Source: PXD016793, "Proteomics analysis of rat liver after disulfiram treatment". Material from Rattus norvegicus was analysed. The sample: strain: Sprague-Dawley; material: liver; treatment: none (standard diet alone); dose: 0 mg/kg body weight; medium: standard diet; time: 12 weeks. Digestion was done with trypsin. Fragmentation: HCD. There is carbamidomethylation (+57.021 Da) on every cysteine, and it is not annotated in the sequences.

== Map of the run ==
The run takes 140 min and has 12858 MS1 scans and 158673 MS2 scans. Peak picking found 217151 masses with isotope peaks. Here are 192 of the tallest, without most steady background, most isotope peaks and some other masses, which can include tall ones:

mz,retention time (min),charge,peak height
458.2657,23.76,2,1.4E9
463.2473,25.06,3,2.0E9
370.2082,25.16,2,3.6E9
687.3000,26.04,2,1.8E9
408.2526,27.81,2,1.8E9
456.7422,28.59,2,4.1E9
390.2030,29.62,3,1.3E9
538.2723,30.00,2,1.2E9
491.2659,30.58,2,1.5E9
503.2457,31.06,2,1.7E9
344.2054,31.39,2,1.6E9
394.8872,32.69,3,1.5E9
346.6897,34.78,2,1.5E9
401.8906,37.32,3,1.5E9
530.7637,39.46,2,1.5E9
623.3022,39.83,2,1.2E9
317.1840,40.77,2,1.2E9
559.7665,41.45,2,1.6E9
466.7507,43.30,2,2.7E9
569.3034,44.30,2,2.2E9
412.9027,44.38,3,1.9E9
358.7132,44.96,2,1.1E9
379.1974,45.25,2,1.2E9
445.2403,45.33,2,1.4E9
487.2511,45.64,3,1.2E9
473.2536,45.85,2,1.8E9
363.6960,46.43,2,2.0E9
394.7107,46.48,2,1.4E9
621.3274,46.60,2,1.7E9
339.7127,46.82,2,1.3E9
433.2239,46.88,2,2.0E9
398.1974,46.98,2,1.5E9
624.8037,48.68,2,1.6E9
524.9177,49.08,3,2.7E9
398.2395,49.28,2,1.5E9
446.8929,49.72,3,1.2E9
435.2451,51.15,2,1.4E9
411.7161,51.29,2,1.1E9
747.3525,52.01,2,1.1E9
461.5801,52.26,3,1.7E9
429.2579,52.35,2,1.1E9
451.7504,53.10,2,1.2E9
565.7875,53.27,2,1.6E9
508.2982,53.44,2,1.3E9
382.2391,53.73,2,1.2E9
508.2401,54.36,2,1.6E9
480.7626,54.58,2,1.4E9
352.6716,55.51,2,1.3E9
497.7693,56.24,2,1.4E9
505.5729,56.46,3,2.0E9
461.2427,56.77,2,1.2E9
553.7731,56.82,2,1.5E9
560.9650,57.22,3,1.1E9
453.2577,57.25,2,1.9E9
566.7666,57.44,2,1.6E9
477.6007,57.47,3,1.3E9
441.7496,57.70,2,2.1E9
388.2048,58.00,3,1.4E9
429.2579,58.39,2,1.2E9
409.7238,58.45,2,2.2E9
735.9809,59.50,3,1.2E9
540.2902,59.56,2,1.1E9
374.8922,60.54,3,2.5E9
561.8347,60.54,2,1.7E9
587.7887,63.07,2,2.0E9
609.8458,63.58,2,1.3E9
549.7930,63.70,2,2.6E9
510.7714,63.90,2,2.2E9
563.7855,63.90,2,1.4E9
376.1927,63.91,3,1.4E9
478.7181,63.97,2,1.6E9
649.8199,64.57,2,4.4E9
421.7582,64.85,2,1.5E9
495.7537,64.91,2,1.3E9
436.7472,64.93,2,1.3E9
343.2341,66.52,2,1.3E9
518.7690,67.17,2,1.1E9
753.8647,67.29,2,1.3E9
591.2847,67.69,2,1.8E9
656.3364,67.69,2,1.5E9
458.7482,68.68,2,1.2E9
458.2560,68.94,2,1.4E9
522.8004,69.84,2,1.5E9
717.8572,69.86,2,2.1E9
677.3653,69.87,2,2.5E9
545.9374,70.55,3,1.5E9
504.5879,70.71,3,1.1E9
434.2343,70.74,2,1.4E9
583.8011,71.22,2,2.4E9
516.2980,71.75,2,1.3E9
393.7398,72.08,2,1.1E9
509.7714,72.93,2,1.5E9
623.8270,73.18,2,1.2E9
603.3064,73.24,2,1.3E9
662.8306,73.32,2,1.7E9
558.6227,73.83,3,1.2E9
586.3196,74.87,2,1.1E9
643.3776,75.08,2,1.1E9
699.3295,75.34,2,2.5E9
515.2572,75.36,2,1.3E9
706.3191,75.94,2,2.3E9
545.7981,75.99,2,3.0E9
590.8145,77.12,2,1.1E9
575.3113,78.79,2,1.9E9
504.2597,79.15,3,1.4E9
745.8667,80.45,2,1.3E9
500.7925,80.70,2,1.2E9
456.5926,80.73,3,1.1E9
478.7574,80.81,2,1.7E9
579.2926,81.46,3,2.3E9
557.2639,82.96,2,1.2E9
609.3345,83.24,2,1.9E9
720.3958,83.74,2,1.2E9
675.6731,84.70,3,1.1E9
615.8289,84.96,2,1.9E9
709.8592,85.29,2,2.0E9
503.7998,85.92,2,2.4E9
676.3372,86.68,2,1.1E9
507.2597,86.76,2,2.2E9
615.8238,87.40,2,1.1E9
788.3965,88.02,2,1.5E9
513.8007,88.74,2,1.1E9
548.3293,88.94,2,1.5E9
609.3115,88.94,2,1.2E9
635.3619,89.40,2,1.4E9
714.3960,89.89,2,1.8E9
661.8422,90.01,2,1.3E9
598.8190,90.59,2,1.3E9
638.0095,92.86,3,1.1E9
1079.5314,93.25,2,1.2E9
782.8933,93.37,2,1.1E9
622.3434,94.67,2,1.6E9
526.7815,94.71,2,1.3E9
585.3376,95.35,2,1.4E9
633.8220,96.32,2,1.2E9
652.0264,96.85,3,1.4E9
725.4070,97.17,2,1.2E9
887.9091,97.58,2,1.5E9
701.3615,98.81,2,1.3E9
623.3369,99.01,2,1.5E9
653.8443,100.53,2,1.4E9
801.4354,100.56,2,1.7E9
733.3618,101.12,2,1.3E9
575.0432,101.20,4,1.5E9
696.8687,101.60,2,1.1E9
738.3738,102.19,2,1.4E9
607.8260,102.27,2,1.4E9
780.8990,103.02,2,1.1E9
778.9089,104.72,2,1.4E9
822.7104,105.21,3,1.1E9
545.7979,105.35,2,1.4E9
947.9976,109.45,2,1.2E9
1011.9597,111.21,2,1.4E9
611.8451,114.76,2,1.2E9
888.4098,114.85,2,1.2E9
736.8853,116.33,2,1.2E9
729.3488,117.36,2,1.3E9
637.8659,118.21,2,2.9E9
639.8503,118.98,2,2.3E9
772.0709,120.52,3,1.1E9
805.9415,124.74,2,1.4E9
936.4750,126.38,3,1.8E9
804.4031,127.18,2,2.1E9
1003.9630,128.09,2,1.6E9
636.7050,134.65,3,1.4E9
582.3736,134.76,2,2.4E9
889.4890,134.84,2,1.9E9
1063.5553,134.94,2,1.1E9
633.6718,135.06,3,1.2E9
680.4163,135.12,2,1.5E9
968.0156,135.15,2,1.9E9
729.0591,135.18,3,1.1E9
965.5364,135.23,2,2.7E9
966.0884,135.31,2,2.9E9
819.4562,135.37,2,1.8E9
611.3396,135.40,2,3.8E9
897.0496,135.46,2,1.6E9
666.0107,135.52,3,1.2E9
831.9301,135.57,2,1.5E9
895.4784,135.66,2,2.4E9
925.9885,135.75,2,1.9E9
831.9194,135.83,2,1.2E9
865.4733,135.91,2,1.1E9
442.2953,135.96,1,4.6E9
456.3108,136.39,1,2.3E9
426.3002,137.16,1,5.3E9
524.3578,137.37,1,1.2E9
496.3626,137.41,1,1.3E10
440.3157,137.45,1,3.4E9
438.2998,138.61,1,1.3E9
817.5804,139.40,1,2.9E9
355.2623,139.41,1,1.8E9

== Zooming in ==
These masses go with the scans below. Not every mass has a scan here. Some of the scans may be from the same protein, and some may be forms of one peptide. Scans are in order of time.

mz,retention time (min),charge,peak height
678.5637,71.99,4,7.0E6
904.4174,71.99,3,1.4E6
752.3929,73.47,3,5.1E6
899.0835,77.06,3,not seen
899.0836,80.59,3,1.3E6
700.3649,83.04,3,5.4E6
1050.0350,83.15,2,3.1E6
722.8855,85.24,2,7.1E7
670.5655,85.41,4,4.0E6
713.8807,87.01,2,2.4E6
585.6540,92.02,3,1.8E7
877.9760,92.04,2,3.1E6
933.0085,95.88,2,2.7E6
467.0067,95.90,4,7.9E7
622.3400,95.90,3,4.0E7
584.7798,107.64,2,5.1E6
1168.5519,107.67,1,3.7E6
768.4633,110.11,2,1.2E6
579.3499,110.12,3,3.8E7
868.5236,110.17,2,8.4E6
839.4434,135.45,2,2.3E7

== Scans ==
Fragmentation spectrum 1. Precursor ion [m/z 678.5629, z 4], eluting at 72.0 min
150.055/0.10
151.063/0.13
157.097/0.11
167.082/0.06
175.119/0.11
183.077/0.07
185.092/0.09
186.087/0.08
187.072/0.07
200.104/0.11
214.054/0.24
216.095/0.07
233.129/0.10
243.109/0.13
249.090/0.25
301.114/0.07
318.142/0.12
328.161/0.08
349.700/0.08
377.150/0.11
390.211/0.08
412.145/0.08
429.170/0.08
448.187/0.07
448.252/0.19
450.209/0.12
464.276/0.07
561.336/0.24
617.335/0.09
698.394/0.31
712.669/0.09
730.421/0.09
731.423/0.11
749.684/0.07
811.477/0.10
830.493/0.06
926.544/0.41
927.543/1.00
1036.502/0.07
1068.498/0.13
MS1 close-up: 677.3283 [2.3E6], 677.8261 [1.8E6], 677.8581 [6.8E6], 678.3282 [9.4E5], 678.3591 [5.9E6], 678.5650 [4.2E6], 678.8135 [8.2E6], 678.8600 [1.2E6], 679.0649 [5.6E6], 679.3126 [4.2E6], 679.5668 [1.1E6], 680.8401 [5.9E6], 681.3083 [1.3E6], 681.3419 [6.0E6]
Peptide call: TM(ox)QAQPYSTM(ox)HNSNNYLHLSVSR, high, 90%
Source protein: Complement C3 (C3, P01026)
Labelled peaks: 175.119: y1, 185.092: b2-CH4SO, 249.090: b2, 328.161: int. QAQ, 349.700: y6^2, 377.150: b3, 448.187: b4, 448.252: y4, 561.336: y5, 698.394: y6, 712.669: y18^3, 811.477: y7, 1036.502: y18-CH4SO^2, 1068.498: y18^2
Probably co-isolated: GQNQPVLNITNR/2 at m/z 677.37, with 186.087: b2, 390.211: y3, 617.335: y5, 730.421: y6, 926.544: y8

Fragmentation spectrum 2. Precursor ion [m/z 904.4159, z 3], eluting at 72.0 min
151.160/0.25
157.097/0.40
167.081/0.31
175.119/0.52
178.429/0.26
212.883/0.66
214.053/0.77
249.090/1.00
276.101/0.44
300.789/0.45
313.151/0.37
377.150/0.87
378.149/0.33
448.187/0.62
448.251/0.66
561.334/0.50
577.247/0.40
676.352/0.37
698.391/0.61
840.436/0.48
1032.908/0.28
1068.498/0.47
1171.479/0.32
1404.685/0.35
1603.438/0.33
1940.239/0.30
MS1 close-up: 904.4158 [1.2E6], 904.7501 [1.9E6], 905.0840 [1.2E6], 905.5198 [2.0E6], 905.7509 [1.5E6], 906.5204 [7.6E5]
The same neutral mass as scan 1, at another charge and at about the same time. Recurring here: scan 1's b2, b3, b4, y1, y4, y5, y6 and y18^2.
Peptide call: TM(ox)QAQPYSTM(ox)HNSNNYLHLSVSR, high, 90%
Source protein: Complement C3 (C3, P01026)
Labelled peaks: 175.119: y1, 249.090: b2, 276.101: int. M(ox)Q, 313.151: b3-CH4SO, 377.150: b3, 448.187: b4, 448.251: y4, 561.334: y5, 698.391: y6, 1068.498: y18^2, 1171.479: b10

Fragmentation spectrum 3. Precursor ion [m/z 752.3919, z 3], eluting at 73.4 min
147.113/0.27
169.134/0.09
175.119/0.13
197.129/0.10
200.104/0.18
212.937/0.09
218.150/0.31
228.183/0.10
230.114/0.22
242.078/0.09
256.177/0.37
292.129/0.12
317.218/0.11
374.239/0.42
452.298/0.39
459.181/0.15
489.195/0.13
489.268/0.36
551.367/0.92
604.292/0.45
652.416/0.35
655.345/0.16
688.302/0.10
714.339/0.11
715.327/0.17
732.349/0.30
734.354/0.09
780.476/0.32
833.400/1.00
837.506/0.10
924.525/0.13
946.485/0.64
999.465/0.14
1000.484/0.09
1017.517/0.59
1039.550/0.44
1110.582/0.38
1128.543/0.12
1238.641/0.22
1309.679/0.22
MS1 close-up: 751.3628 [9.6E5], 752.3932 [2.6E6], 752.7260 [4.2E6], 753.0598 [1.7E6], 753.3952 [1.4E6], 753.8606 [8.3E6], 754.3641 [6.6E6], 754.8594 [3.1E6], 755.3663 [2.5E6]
Peptide call: RVPVVTQGSDAQALTQDDGVAK, very high, 99%
Source protein: Complement C3 (C3, P01026)
Labelled peaks: 147.113: y1, 169.134: int. VP-CO, 197.129: int. VP, 200.104: int. AQ, 218.150: y2, 228.183: a2, 230.114: int. TQ, 256.177: b2, 317.218: y3, 374.239: y4, 452.298: b4, 489.268: y5, 551.367: b5, 604.292: y6, 652.416: b6, 655.345: b13^2, 714.339: y7-H2O, 715.327: y7-NH3, 732.349: y7, 780.476: b7, 833.400: y8, 924.525: b9, 946.485: y9, 1017.517: y10, 1039.550: b10, 1110.582: b11, 1128.543: y11-NH3, 1238.641: b12, 1309.679: b13

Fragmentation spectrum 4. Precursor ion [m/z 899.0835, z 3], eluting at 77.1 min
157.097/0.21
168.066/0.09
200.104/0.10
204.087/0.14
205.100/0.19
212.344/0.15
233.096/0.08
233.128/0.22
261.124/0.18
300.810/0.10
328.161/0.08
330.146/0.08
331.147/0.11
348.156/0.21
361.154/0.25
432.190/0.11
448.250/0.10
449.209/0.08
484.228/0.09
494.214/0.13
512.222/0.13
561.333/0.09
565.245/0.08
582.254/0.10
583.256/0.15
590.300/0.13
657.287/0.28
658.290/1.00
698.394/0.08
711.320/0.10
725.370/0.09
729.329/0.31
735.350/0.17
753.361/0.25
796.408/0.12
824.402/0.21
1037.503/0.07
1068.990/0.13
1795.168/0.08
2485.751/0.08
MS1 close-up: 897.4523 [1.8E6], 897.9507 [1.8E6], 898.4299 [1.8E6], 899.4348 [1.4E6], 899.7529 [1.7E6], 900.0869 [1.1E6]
Relative to scan 1, the neutral mass is about 15.99 Da lighter. Shared peaks include scan 1's y4, y5 and y6. Moved by the same mass: scan 1's b2 to 233.096, b3 to 361.154, b4 to 432.190.
Peptide call: TMQAQPYSTM(ox)HNSNNYLHLSVSR, high, 90%
Source protein: Complement C3 (C3, P01026)
Labelled peaks: 205.100: a2, 233.096: b2, 361.154: b3, 432.190: b4, 448.250: y4, 561.333: y5, 698.394: y6

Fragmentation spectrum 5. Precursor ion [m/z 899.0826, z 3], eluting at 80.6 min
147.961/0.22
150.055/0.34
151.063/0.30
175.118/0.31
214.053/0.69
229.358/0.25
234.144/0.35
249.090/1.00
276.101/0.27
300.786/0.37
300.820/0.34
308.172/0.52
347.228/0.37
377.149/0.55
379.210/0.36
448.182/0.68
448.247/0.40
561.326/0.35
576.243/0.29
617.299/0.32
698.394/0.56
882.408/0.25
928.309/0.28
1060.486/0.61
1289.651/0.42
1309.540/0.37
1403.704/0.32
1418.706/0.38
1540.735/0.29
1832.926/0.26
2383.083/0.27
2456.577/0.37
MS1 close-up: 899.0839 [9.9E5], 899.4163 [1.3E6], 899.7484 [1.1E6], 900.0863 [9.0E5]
The same precursor as scan 4, but 4 min later. A modification may sit on another residue here, which would move the fragments between the two sites. Shared peaks include scan 4's y4, y5 and y6.
Peptide call: TM(ox)QAQPYSTMHNSNNYLHLSVSR, very high, 99%
Source protein: Complement C3 (C3, P01026)
Labelled peaks: 175.118: y1, 249.090: b2, 276.101: int. M(ox)Q, 377.149: b3, 448.182: b4, 448.247: y4, 561.326: y5, 576.243: b5, 698.394: y6, 1060.486: y18^2, 1289.651: y11, 1403.704: y12, 1540.735: y13

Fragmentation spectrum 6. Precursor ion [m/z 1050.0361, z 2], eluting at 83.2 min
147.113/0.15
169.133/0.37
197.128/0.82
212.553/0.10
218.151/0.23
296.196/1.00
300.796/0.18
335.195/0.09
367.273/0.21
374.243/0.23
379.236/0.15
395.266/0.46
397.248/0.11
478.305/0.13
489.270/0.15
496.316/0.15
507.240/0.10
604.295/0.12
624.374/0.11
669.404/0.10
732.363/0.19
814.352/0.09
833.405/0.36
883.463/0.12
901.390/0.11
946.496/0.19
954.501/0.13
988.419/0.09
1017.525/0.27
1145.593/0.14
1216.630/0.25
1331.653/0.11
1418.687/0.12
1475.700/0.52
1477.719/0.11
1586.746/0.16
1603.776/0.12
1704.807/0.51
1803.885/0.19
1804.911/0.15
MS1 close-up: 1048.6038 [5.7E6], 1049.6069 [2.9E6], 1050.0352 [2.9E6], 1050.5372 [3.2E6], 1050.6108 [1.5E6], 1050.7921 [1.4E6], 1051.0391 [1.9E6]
Relative to scan 3, the neutral mass is about 156.10 Da lighter. The peaks in common include that scan's y2, y4, y5, y6, y7, y8, y9 and y10. Shifted by that mass: scan 3's b4 to 296.196 (b3 here), b5 to 395.266 (b4 here), b6 to 496.316 (b5 here), b7 to 624.374 (b6 here), b10 to 883.463 (b9 here).
Peptide call: VPVVTQGSDAQALTQDDGVAK, very high, 99%
Source protein: Complement C3 (C3, P01026)
Labelled peaks: 147.113: y1, 169.133: a2, 197.128: b2, 218.151: y2, 296.196: b3, 367.273: a4, 374.243: y4, 395.266: b4, 397.248: int. PVVT, 478.305: b5-H2O, 489.270: y5, 496.316: b5, 604.295: y6, 624.374: b6, 732.363: y7, 833.405: y8, 883.463: b9, 946.496: y9, 954.501: b10, 1017.525: y10, 1145.593: y11, 1216.630: y12, 1331.653: y13, 1418.687: y14, 1475.700: y15, 1586.746: y16-NH3, 1603.776: y16, 1704.807: y17, 1803.885: y18

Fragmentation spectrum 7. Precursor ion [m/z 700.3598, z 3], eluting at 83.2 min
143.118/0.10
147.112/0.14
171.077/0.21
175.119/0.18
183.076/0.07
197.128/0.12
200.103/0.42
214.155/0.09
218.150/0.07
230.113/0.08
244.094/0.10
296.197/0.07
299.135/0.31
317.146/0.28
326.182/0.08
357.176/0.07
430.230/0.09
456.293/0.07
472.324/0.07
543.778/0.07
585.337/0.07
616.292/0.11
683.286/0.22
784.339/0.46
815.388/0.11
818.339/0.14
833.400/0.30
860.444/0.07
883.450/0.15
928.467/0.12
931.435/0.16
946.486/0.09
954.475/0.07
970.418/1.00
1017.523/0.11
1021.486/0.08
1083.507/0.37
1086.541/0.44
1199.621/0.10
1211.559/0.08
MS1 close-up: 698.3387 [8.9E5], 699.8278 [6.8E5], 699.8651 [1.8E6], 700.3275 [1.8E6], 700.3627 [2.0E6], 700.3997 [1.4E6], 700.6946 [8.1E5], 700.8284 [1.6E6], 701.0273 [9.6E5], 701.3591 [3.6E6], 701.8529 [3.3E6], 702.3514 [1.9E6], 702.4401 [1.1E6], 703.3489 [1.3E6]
Same neutral mass as scan 6, in a different charge state and at about the same time. Shared peaks include scan 6's b2, b3, b9, y1, y2, y8, y9 and y10.
Peptide call: VPVVTQGSDAQALTQDDGVAK, high, 90%
Source protein: Complement C3 (C3, P01026)
Labelled peaks: 147.112: y1, 197.128: b2, 218.150: y2, 296.197: b3, 815.388: y8-H2O, 833.400: y8, 883.450: b9, 928.467: y9-H2O, 946.486: y9, 1017.523: y10
Probably co-isolated: STQIWTCNSFR/2 at m/z 700.33, with 175.119: y1, 317.146: b3, 430.230: b4, 784.339: y6, 970.418: y7, 1083.507: y8, 1211.559: y9

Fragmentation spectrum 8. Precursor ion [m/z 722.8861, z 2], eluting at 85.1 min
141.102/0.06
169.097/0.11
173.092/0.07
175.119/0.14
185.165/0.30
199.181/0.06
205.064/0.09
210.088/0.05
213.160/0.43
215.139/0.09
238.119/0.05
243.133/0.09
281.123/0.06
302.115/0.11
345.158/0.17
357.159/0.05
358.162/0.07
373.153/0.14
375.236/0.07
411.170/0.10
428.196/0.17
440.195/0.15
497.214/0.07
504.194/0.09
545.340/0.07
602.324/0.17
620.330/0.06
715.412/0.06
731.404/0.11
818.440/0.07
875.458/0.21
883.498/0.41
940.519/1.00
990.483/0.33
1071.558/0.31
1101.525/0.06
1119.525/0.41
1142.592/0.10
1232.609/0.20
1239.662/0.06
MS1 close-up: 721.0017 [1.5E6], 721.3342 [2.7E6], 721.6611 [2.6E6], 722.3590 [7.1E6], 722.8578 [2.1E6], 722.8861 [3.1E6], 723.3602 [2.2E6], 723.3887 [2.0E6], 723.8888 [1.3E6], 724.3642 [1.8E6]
Peptide call: VLIEDGSGEAVLSR, very high, 99%
Source protein: Complement C3 (C3, P01026)
Labelled peaks: 175.119: y1, 185.165: a2, 213.160: b2, 358.162: int. IED, 375.236: y3, 545.340: y5, 731.404: y7, 818.440: y8, 875.458: y9, 990.483: y10, 1101.525: y11-H2O, 1119.525: y11, 1232.609: y12
Probably co-isolated: M(ox)GPAMGPALGAGIER/2 at m/z 722.36, with 205.064: b2, 302.115: b3, 373.153: b4, 504.194: b5, 602.324: y6, 715.412: y7, 883.498: y9, 940.519: y10, 1071.558: y11, 1142.592: y12

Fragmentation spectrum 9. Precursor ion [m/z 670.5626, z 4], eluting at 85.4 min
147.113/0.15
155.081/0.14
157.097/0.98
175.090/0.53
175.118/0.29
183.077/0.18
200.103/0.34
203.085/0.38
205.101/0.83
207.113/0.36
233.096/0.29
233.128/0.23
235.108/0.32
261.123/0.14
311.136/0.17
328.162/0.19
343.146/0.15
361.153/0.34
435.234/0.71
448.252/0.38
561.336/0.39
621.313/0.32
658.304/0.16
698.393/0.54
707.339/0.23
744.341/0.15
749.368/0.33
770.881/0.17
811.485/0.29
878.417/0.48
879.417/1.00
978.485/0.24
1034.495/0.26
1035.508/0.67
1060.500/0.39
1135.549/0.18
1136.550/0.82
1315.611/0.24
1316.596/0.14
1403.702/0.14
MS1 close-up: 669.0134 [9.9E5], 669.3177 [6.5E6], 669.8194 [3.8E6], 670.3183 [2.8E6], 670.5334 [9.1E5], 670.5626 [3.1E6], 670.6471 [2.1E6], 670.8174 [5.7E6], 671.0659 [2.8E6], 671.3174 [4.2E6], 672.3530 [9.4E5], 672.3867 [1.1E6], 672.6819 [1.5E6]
Compared with scan 5, this peptide measures about 16.00 Da lighter. Shared peaks include that scan's y1, y4, y5, y6, y12 and y18^2. Shifted by that mass: scan 5's b3 to 361.153.
Peptide call: TMQAQPYSTMHNSNNYLHLSVSR, high, 90%
Source protein: Complement C3 (C3, P01026)
Labelled peaks: 175.118: y1, 205.101: a2, 233.096: b2, 328.162: int. QAQ, 343.146: b3-H2O, 361.153: b3, 448.252: y4, 561.336: y5, 698.393: y6, 707.339: y18^3, 770.881: y13^2, 811.485: y7, 878.417: y15-NH3^2, 1060.500: y18^2, 1403.702: y12
Probably co-isolated: AMTGVEQWPYR/2 at m/z 669.32, with 203.085: b2, 435.234: y3, 621.313: y4, 749.368: y5, 1135.549: y9

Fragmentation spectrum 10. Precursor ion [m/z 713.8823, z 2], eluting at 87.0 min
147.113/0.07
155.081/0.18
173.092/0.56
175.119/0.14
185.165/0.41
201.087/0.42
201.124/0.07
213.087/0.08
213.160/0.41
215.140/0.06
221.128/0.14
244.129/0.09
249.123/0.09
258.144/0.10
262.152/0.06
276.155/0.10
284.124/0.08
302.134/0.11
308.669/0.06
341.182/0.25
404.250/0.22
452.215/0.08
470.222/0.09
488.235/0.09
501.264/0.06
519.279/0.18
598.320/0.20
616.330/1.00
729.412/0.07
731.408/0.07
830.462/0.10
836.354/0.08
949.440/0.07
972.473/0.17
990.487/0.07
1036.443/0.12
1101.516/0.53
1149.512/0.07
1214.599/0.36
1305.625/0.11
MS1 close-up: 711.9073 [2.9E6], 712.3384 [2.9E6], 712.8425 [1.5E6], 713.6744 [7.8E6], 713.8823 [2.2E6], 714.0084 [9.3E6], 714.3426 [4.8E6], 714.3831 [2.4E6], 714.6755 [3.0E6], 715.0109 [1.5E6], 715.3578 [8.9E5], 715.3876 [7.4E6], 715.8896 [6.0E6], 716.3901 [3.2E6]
Peptide call: VLIED(-h2o)GSGEAVLSR, very low, 30%; else VLIEDGS(-h2o)GEAVLSR, very low, 5%
Same sequence; the site is what is uncertain.
Source protein: Complement C3 (C3, P01026), if the peptide is right
Labelled peaks under the best match: 175.119: y1, 185.165: a2, 213.160: b2, 262.152: y2, 731.408: y7, 972.473: y10, 1101.516: y11, 1214.599: y12

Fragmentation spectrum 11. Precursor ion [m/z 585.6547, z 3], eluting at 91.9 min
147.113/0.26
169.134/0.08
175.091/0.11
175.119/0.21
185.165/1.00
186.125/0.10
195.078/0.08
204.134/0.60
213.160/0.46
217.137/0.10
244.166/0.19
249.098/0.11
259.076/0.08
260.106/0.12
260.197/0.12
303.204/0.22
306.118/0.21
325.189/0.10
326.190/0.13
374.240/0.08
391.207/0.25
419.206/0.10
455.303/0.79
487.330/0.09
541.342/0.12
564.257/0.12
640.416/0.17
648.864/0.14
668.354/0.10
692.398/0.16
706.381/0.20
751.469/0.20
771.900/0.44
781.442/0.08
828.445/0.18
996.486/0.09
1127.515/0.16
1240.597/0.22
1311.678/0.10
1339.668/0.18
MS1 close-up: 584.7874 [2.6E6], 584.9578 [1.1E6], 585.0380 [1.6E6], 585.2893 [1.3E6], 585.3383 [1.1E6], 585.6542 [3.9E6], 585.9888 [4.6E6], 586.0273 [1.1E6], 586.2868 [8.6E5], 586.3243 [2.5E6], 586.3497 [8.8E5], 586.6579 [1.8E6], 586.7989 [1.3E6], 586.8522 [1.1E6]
Peptide call: VLMDGVRPSSPEALVGK, very high, 99%
Source protein: Complement C3 (C3, P01026)
Labelled peaks: 147.113: y1, 185.165: a2, 186.125: y2-H2O, 204.134: y2, 213.160: b2, 244.166: y5^2, 303.204: y3, 326.190: b3-H2O, 648.864: y13^2, 706.381: y14^2, 771.900: y15^2, 828.445: y16^2, 1311.678: a13, 1339.668: b13

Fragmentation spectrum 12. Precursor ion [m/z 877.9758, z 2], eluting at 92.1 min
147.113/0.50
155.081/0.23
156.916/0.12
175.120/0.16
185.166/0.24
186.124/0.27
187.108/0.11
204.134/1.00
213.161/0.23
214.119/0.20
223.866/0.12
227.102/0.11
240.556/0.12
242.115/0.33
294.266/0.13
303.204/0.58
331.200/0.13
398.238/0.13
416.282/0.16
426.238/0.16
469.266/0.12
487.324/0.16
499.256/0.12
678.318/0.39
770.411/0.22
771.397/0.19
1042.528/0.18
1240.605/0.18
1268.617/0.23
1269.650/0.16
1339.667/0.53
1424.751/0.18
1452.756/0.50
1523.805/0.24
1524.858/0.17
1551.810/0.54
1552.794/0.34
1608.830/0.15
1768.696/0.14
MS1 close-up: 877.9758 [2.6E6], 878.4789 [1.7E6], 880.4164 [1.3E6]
Same neutral mass as scan 11, at another charge and at about the same time. Shared peaks include scan 11's b2, b13, y1, y2 and y3.
Peptide call: VLMDGVRPSSPEALVGK, high, 90%
Source protein: Complement C3 (C3, P01026)
Labelled peaks: 147.113: y1, 185.166: a2, 186.124: y2-H2O, 187.108: y2-NH3, 204.134: y2, 213.161: b2, 227.102: int. PE, 303.204: y3, 416.282: y4, 487.324: y5, 1042.528: b10, 1268.617: b12, 1339.667: b13, 1424.751: a14, 1452.756: b14, 1551.810: b15, 1608.830: b16

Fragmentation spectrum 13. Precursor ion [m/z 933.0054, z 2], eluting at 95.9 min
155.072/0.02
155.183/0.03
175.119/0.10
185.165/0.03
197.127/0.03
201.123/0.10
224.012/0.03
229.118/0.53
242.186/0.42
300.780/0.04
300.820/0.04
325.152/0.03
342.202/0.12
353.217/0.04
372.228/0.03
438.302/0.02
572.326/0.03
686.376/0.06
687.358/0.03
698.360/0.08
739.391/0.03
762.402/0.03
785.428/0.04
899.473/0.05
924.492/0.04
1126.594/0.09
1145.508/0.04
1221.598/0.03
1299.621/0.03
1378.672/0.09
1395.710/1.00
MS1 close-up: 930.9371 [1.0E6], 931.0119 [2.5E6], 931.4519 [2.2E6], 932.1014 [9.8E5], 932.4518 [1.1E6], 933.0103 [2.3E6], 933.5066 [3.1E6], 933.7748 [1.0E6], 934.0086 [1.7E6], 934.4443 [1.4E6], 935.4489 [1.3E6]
Peptide call: VELKPGDNLNVNFHLR, very high, 99%
Source protein: Complement C3 (C3, P01026)
Labelled peaks: 175.119: y1, 201.123: a2, 229.118: b2, 242.186: int. LK, 342.202: b3, 572.326: y4, 686.376: y5, 698.360: y12^2, 739.391: b7, 762.402: y13^2, 785.428: y6, 899.473: y7, 924.492: p-NH3^2, 1126.594: y9, 1378.672: y12-NH3, 1395.710: y12

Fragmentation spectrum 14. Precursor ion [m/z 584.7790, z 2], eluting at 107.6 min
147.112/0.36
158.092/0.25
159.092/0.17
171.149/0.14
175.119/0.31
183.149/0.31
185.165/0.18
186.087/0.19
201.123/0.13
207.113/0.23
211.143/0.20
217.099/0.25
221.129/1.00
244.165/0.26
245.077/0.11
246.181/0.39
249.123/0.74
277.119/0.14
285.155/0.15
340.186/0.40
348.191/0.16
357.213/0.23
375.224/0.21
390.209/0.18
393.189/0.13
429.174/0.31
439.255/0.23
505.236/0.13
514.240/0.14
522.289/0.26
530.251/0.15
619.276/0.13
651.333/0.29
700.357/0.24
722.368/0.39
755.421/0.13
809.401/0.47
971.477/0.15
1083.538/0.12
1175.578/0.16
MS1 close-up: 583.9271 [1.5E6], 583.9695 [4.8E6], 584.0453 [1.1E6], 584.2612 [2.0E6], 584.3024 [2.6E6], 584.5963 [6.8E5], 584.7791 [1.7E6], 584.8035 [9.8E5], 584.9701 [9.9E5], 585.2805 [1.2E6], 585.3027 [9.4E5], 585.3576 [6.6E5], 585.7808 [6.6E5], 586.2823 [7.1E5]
Peptide call: (pyro)-QTFSAEFEVK, very high, 99%
Source protein: Complement C3 (C3, P01026)
Labelled peaks: 147.112: y1, 246.181: y2, 357.213: y3-H2O, 375.224: y3, 429.174: b4-H2O, 522.289: y4, 651.333: y5, 722.368: y6, 809.401: y7

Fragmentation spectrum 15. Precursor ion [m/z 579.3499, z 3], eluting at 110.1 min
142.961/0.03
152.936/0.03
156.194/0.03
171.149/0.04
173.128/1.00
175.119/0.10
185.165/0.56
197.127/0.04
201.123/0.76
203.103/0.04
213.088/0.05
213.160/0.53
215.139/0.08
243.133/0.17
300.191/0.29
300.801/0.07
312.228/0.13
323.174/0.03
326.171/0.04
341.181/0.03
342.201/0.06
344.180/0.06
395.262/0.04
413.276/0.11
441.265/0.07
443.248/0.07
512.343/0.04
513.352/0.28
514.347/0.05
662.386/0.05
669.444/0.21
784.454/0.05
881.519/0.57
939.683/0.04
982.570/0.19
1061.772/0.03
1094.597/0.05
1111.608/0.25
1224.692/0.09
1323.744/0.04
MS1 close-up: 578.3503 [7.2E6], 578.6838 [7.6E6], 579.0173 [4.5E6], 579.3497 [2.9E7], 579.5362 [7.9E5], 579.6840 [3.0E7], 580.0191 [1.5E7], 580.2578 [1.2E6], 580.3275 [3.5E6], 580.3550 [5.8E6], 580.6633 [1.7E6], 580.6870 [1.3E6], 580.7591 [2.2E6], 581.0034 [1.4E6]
Peptide call: TVVIVIETPDGVPIKR, very high, 99%
Source protein: Complement C3 (C3, P01026)
Labelled peaks: 173.128: a2, 175.119: y1, 185.165: int. VI-CO, 197.127: int. VP, 201.123: b2, 213.088: int. PD, 213.160: int. VI, 215.139: int. IE-CO, 243.133: int. IE, 300.191: b3, 312.228: int. VVI, 326.171: int. IET-H2O, 342.201: int. VIE, 344.180: int. IET, 395.262: b4-H2O, 413.276: b4, 441.265: y8^2, 443.248: int. VIET, 512.343: b5, 513.352: y4, 662.386: y12^2, 669.444: y6, 881.519: y8, 982.570: y9, 1094.597: y10-NH3, 1111.608: y10, 1224.692: y11

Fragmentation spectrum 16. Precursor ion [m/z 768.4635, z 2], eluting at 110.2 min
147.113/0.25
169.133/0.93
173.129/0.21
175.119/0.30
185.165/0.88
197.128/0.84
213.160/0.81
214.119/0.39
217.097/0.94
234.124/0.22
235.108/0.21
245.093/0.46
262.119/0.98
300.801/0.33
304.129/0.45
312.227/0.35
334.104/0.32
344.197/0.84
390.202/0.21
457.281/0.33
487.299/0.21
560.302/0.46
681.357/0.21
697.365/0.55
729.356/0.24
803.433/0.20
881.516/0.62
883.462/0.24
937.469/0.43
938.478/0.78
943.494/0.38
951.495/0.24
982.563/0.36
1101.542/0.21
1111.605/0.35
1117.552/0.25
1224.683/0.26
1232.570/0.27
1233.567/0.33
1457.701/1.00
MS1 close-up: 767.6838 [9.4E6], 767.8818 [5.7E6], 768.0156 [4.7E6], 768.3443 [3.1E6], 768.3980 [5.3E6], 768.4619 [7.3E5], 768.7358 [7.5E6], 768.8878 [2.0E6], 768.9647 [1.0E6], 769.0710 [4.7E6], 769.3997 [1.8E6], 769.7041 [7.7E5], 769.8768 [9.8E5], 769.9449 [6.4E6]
Compared with scan 15, the neutral mass is about 200.12 Da lighter. The two peak together, so the shorter may have broken off the longer in the ion source. Shared peaks include that scan's y1, y8, y9, y10 and y11. Shifted by that mass: that scan's b4 to 213.160 (b2 here), b5 to 312.227 (b3 here).
Peptide call: VIVIETPDGVPIKR, high, 90%
Source protein: Complement C3 (C3, P01026)
Labelled peaks: 175.119: y1, 185.165: a2, 213.160: b2, 312.227: b3, 881.516: y8, 982.563: y9, 1111.605: y10, 1224.683: y11

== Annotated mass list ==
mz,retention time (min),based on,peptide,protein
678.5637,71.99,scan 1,TM(ox)QAQPYSTM(ox)HNSNNYLHLSVSR,C3
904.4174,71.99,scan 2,TM(ox)QAQPYSTM(ox)HNSNNYLHLSVSR,C3
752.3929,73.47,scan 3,RVPVVTQGSDAQALTQDDGVAK,C3
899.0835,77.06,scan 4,TMQAQPYSTM(ox)HNSNNYLHLSVSR,C3
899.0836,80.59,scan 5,TM(ox)QAQPYSTMHNSNNYLHLSVSR,C3
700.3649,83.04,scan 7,VPVVTQGSDAQALTQDDGVAK,C3
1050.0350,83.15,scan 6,VPVVTQGSDAQALTQDDGVAK,C3
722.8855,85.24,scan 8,VLIEDGSGEAVLSR,C3
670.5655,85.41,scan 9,TMQAQPYSTMHNSNNYLHLSVSR,C3
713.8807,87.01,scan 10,VLIED(-h2o)GSGEAVLSR (only a guess),"C3, if the peptide is right"
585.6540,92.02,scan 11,VLMDGVRPSSPEALVGK,C3
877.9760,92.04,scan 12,VLMDGVRPSSPEALVGK,C3
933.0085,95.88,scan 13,VELKPGDNLNVNFHLR,C3
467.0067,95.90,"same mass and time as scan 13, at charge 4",VELKPGDNLNVNFHLR,C3
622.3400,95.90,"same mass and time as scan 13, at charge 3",VELKPGDNLNVNFHLR,C3
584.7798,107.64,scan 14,(pyro)-QTFSAEFEVK,C3
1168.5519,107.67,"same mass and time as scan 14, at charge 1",(pyro)-QTFSAEFEVK,C3
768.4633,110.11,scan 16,VIVIETPDGVPIKR,C3
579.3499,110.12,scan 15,TVVIVIETPDGVPIKR,C3
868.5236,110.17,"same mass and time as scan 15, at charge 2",TVVIVIETPDGVPIKR,C3
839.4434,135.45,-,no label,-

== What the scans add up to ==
- Scans 1, 2, 3, 4, 5, 6, 7, 8, 9, 11, 12, 13, 14, 15 and 16: 9 peptides of Complement C3 (C3, P01026). These scans cover residues 162-177, 216-225, 291-304, 306-322, 386-407 and 439-477 of its 1663 residues. Scan 10 may belong here too.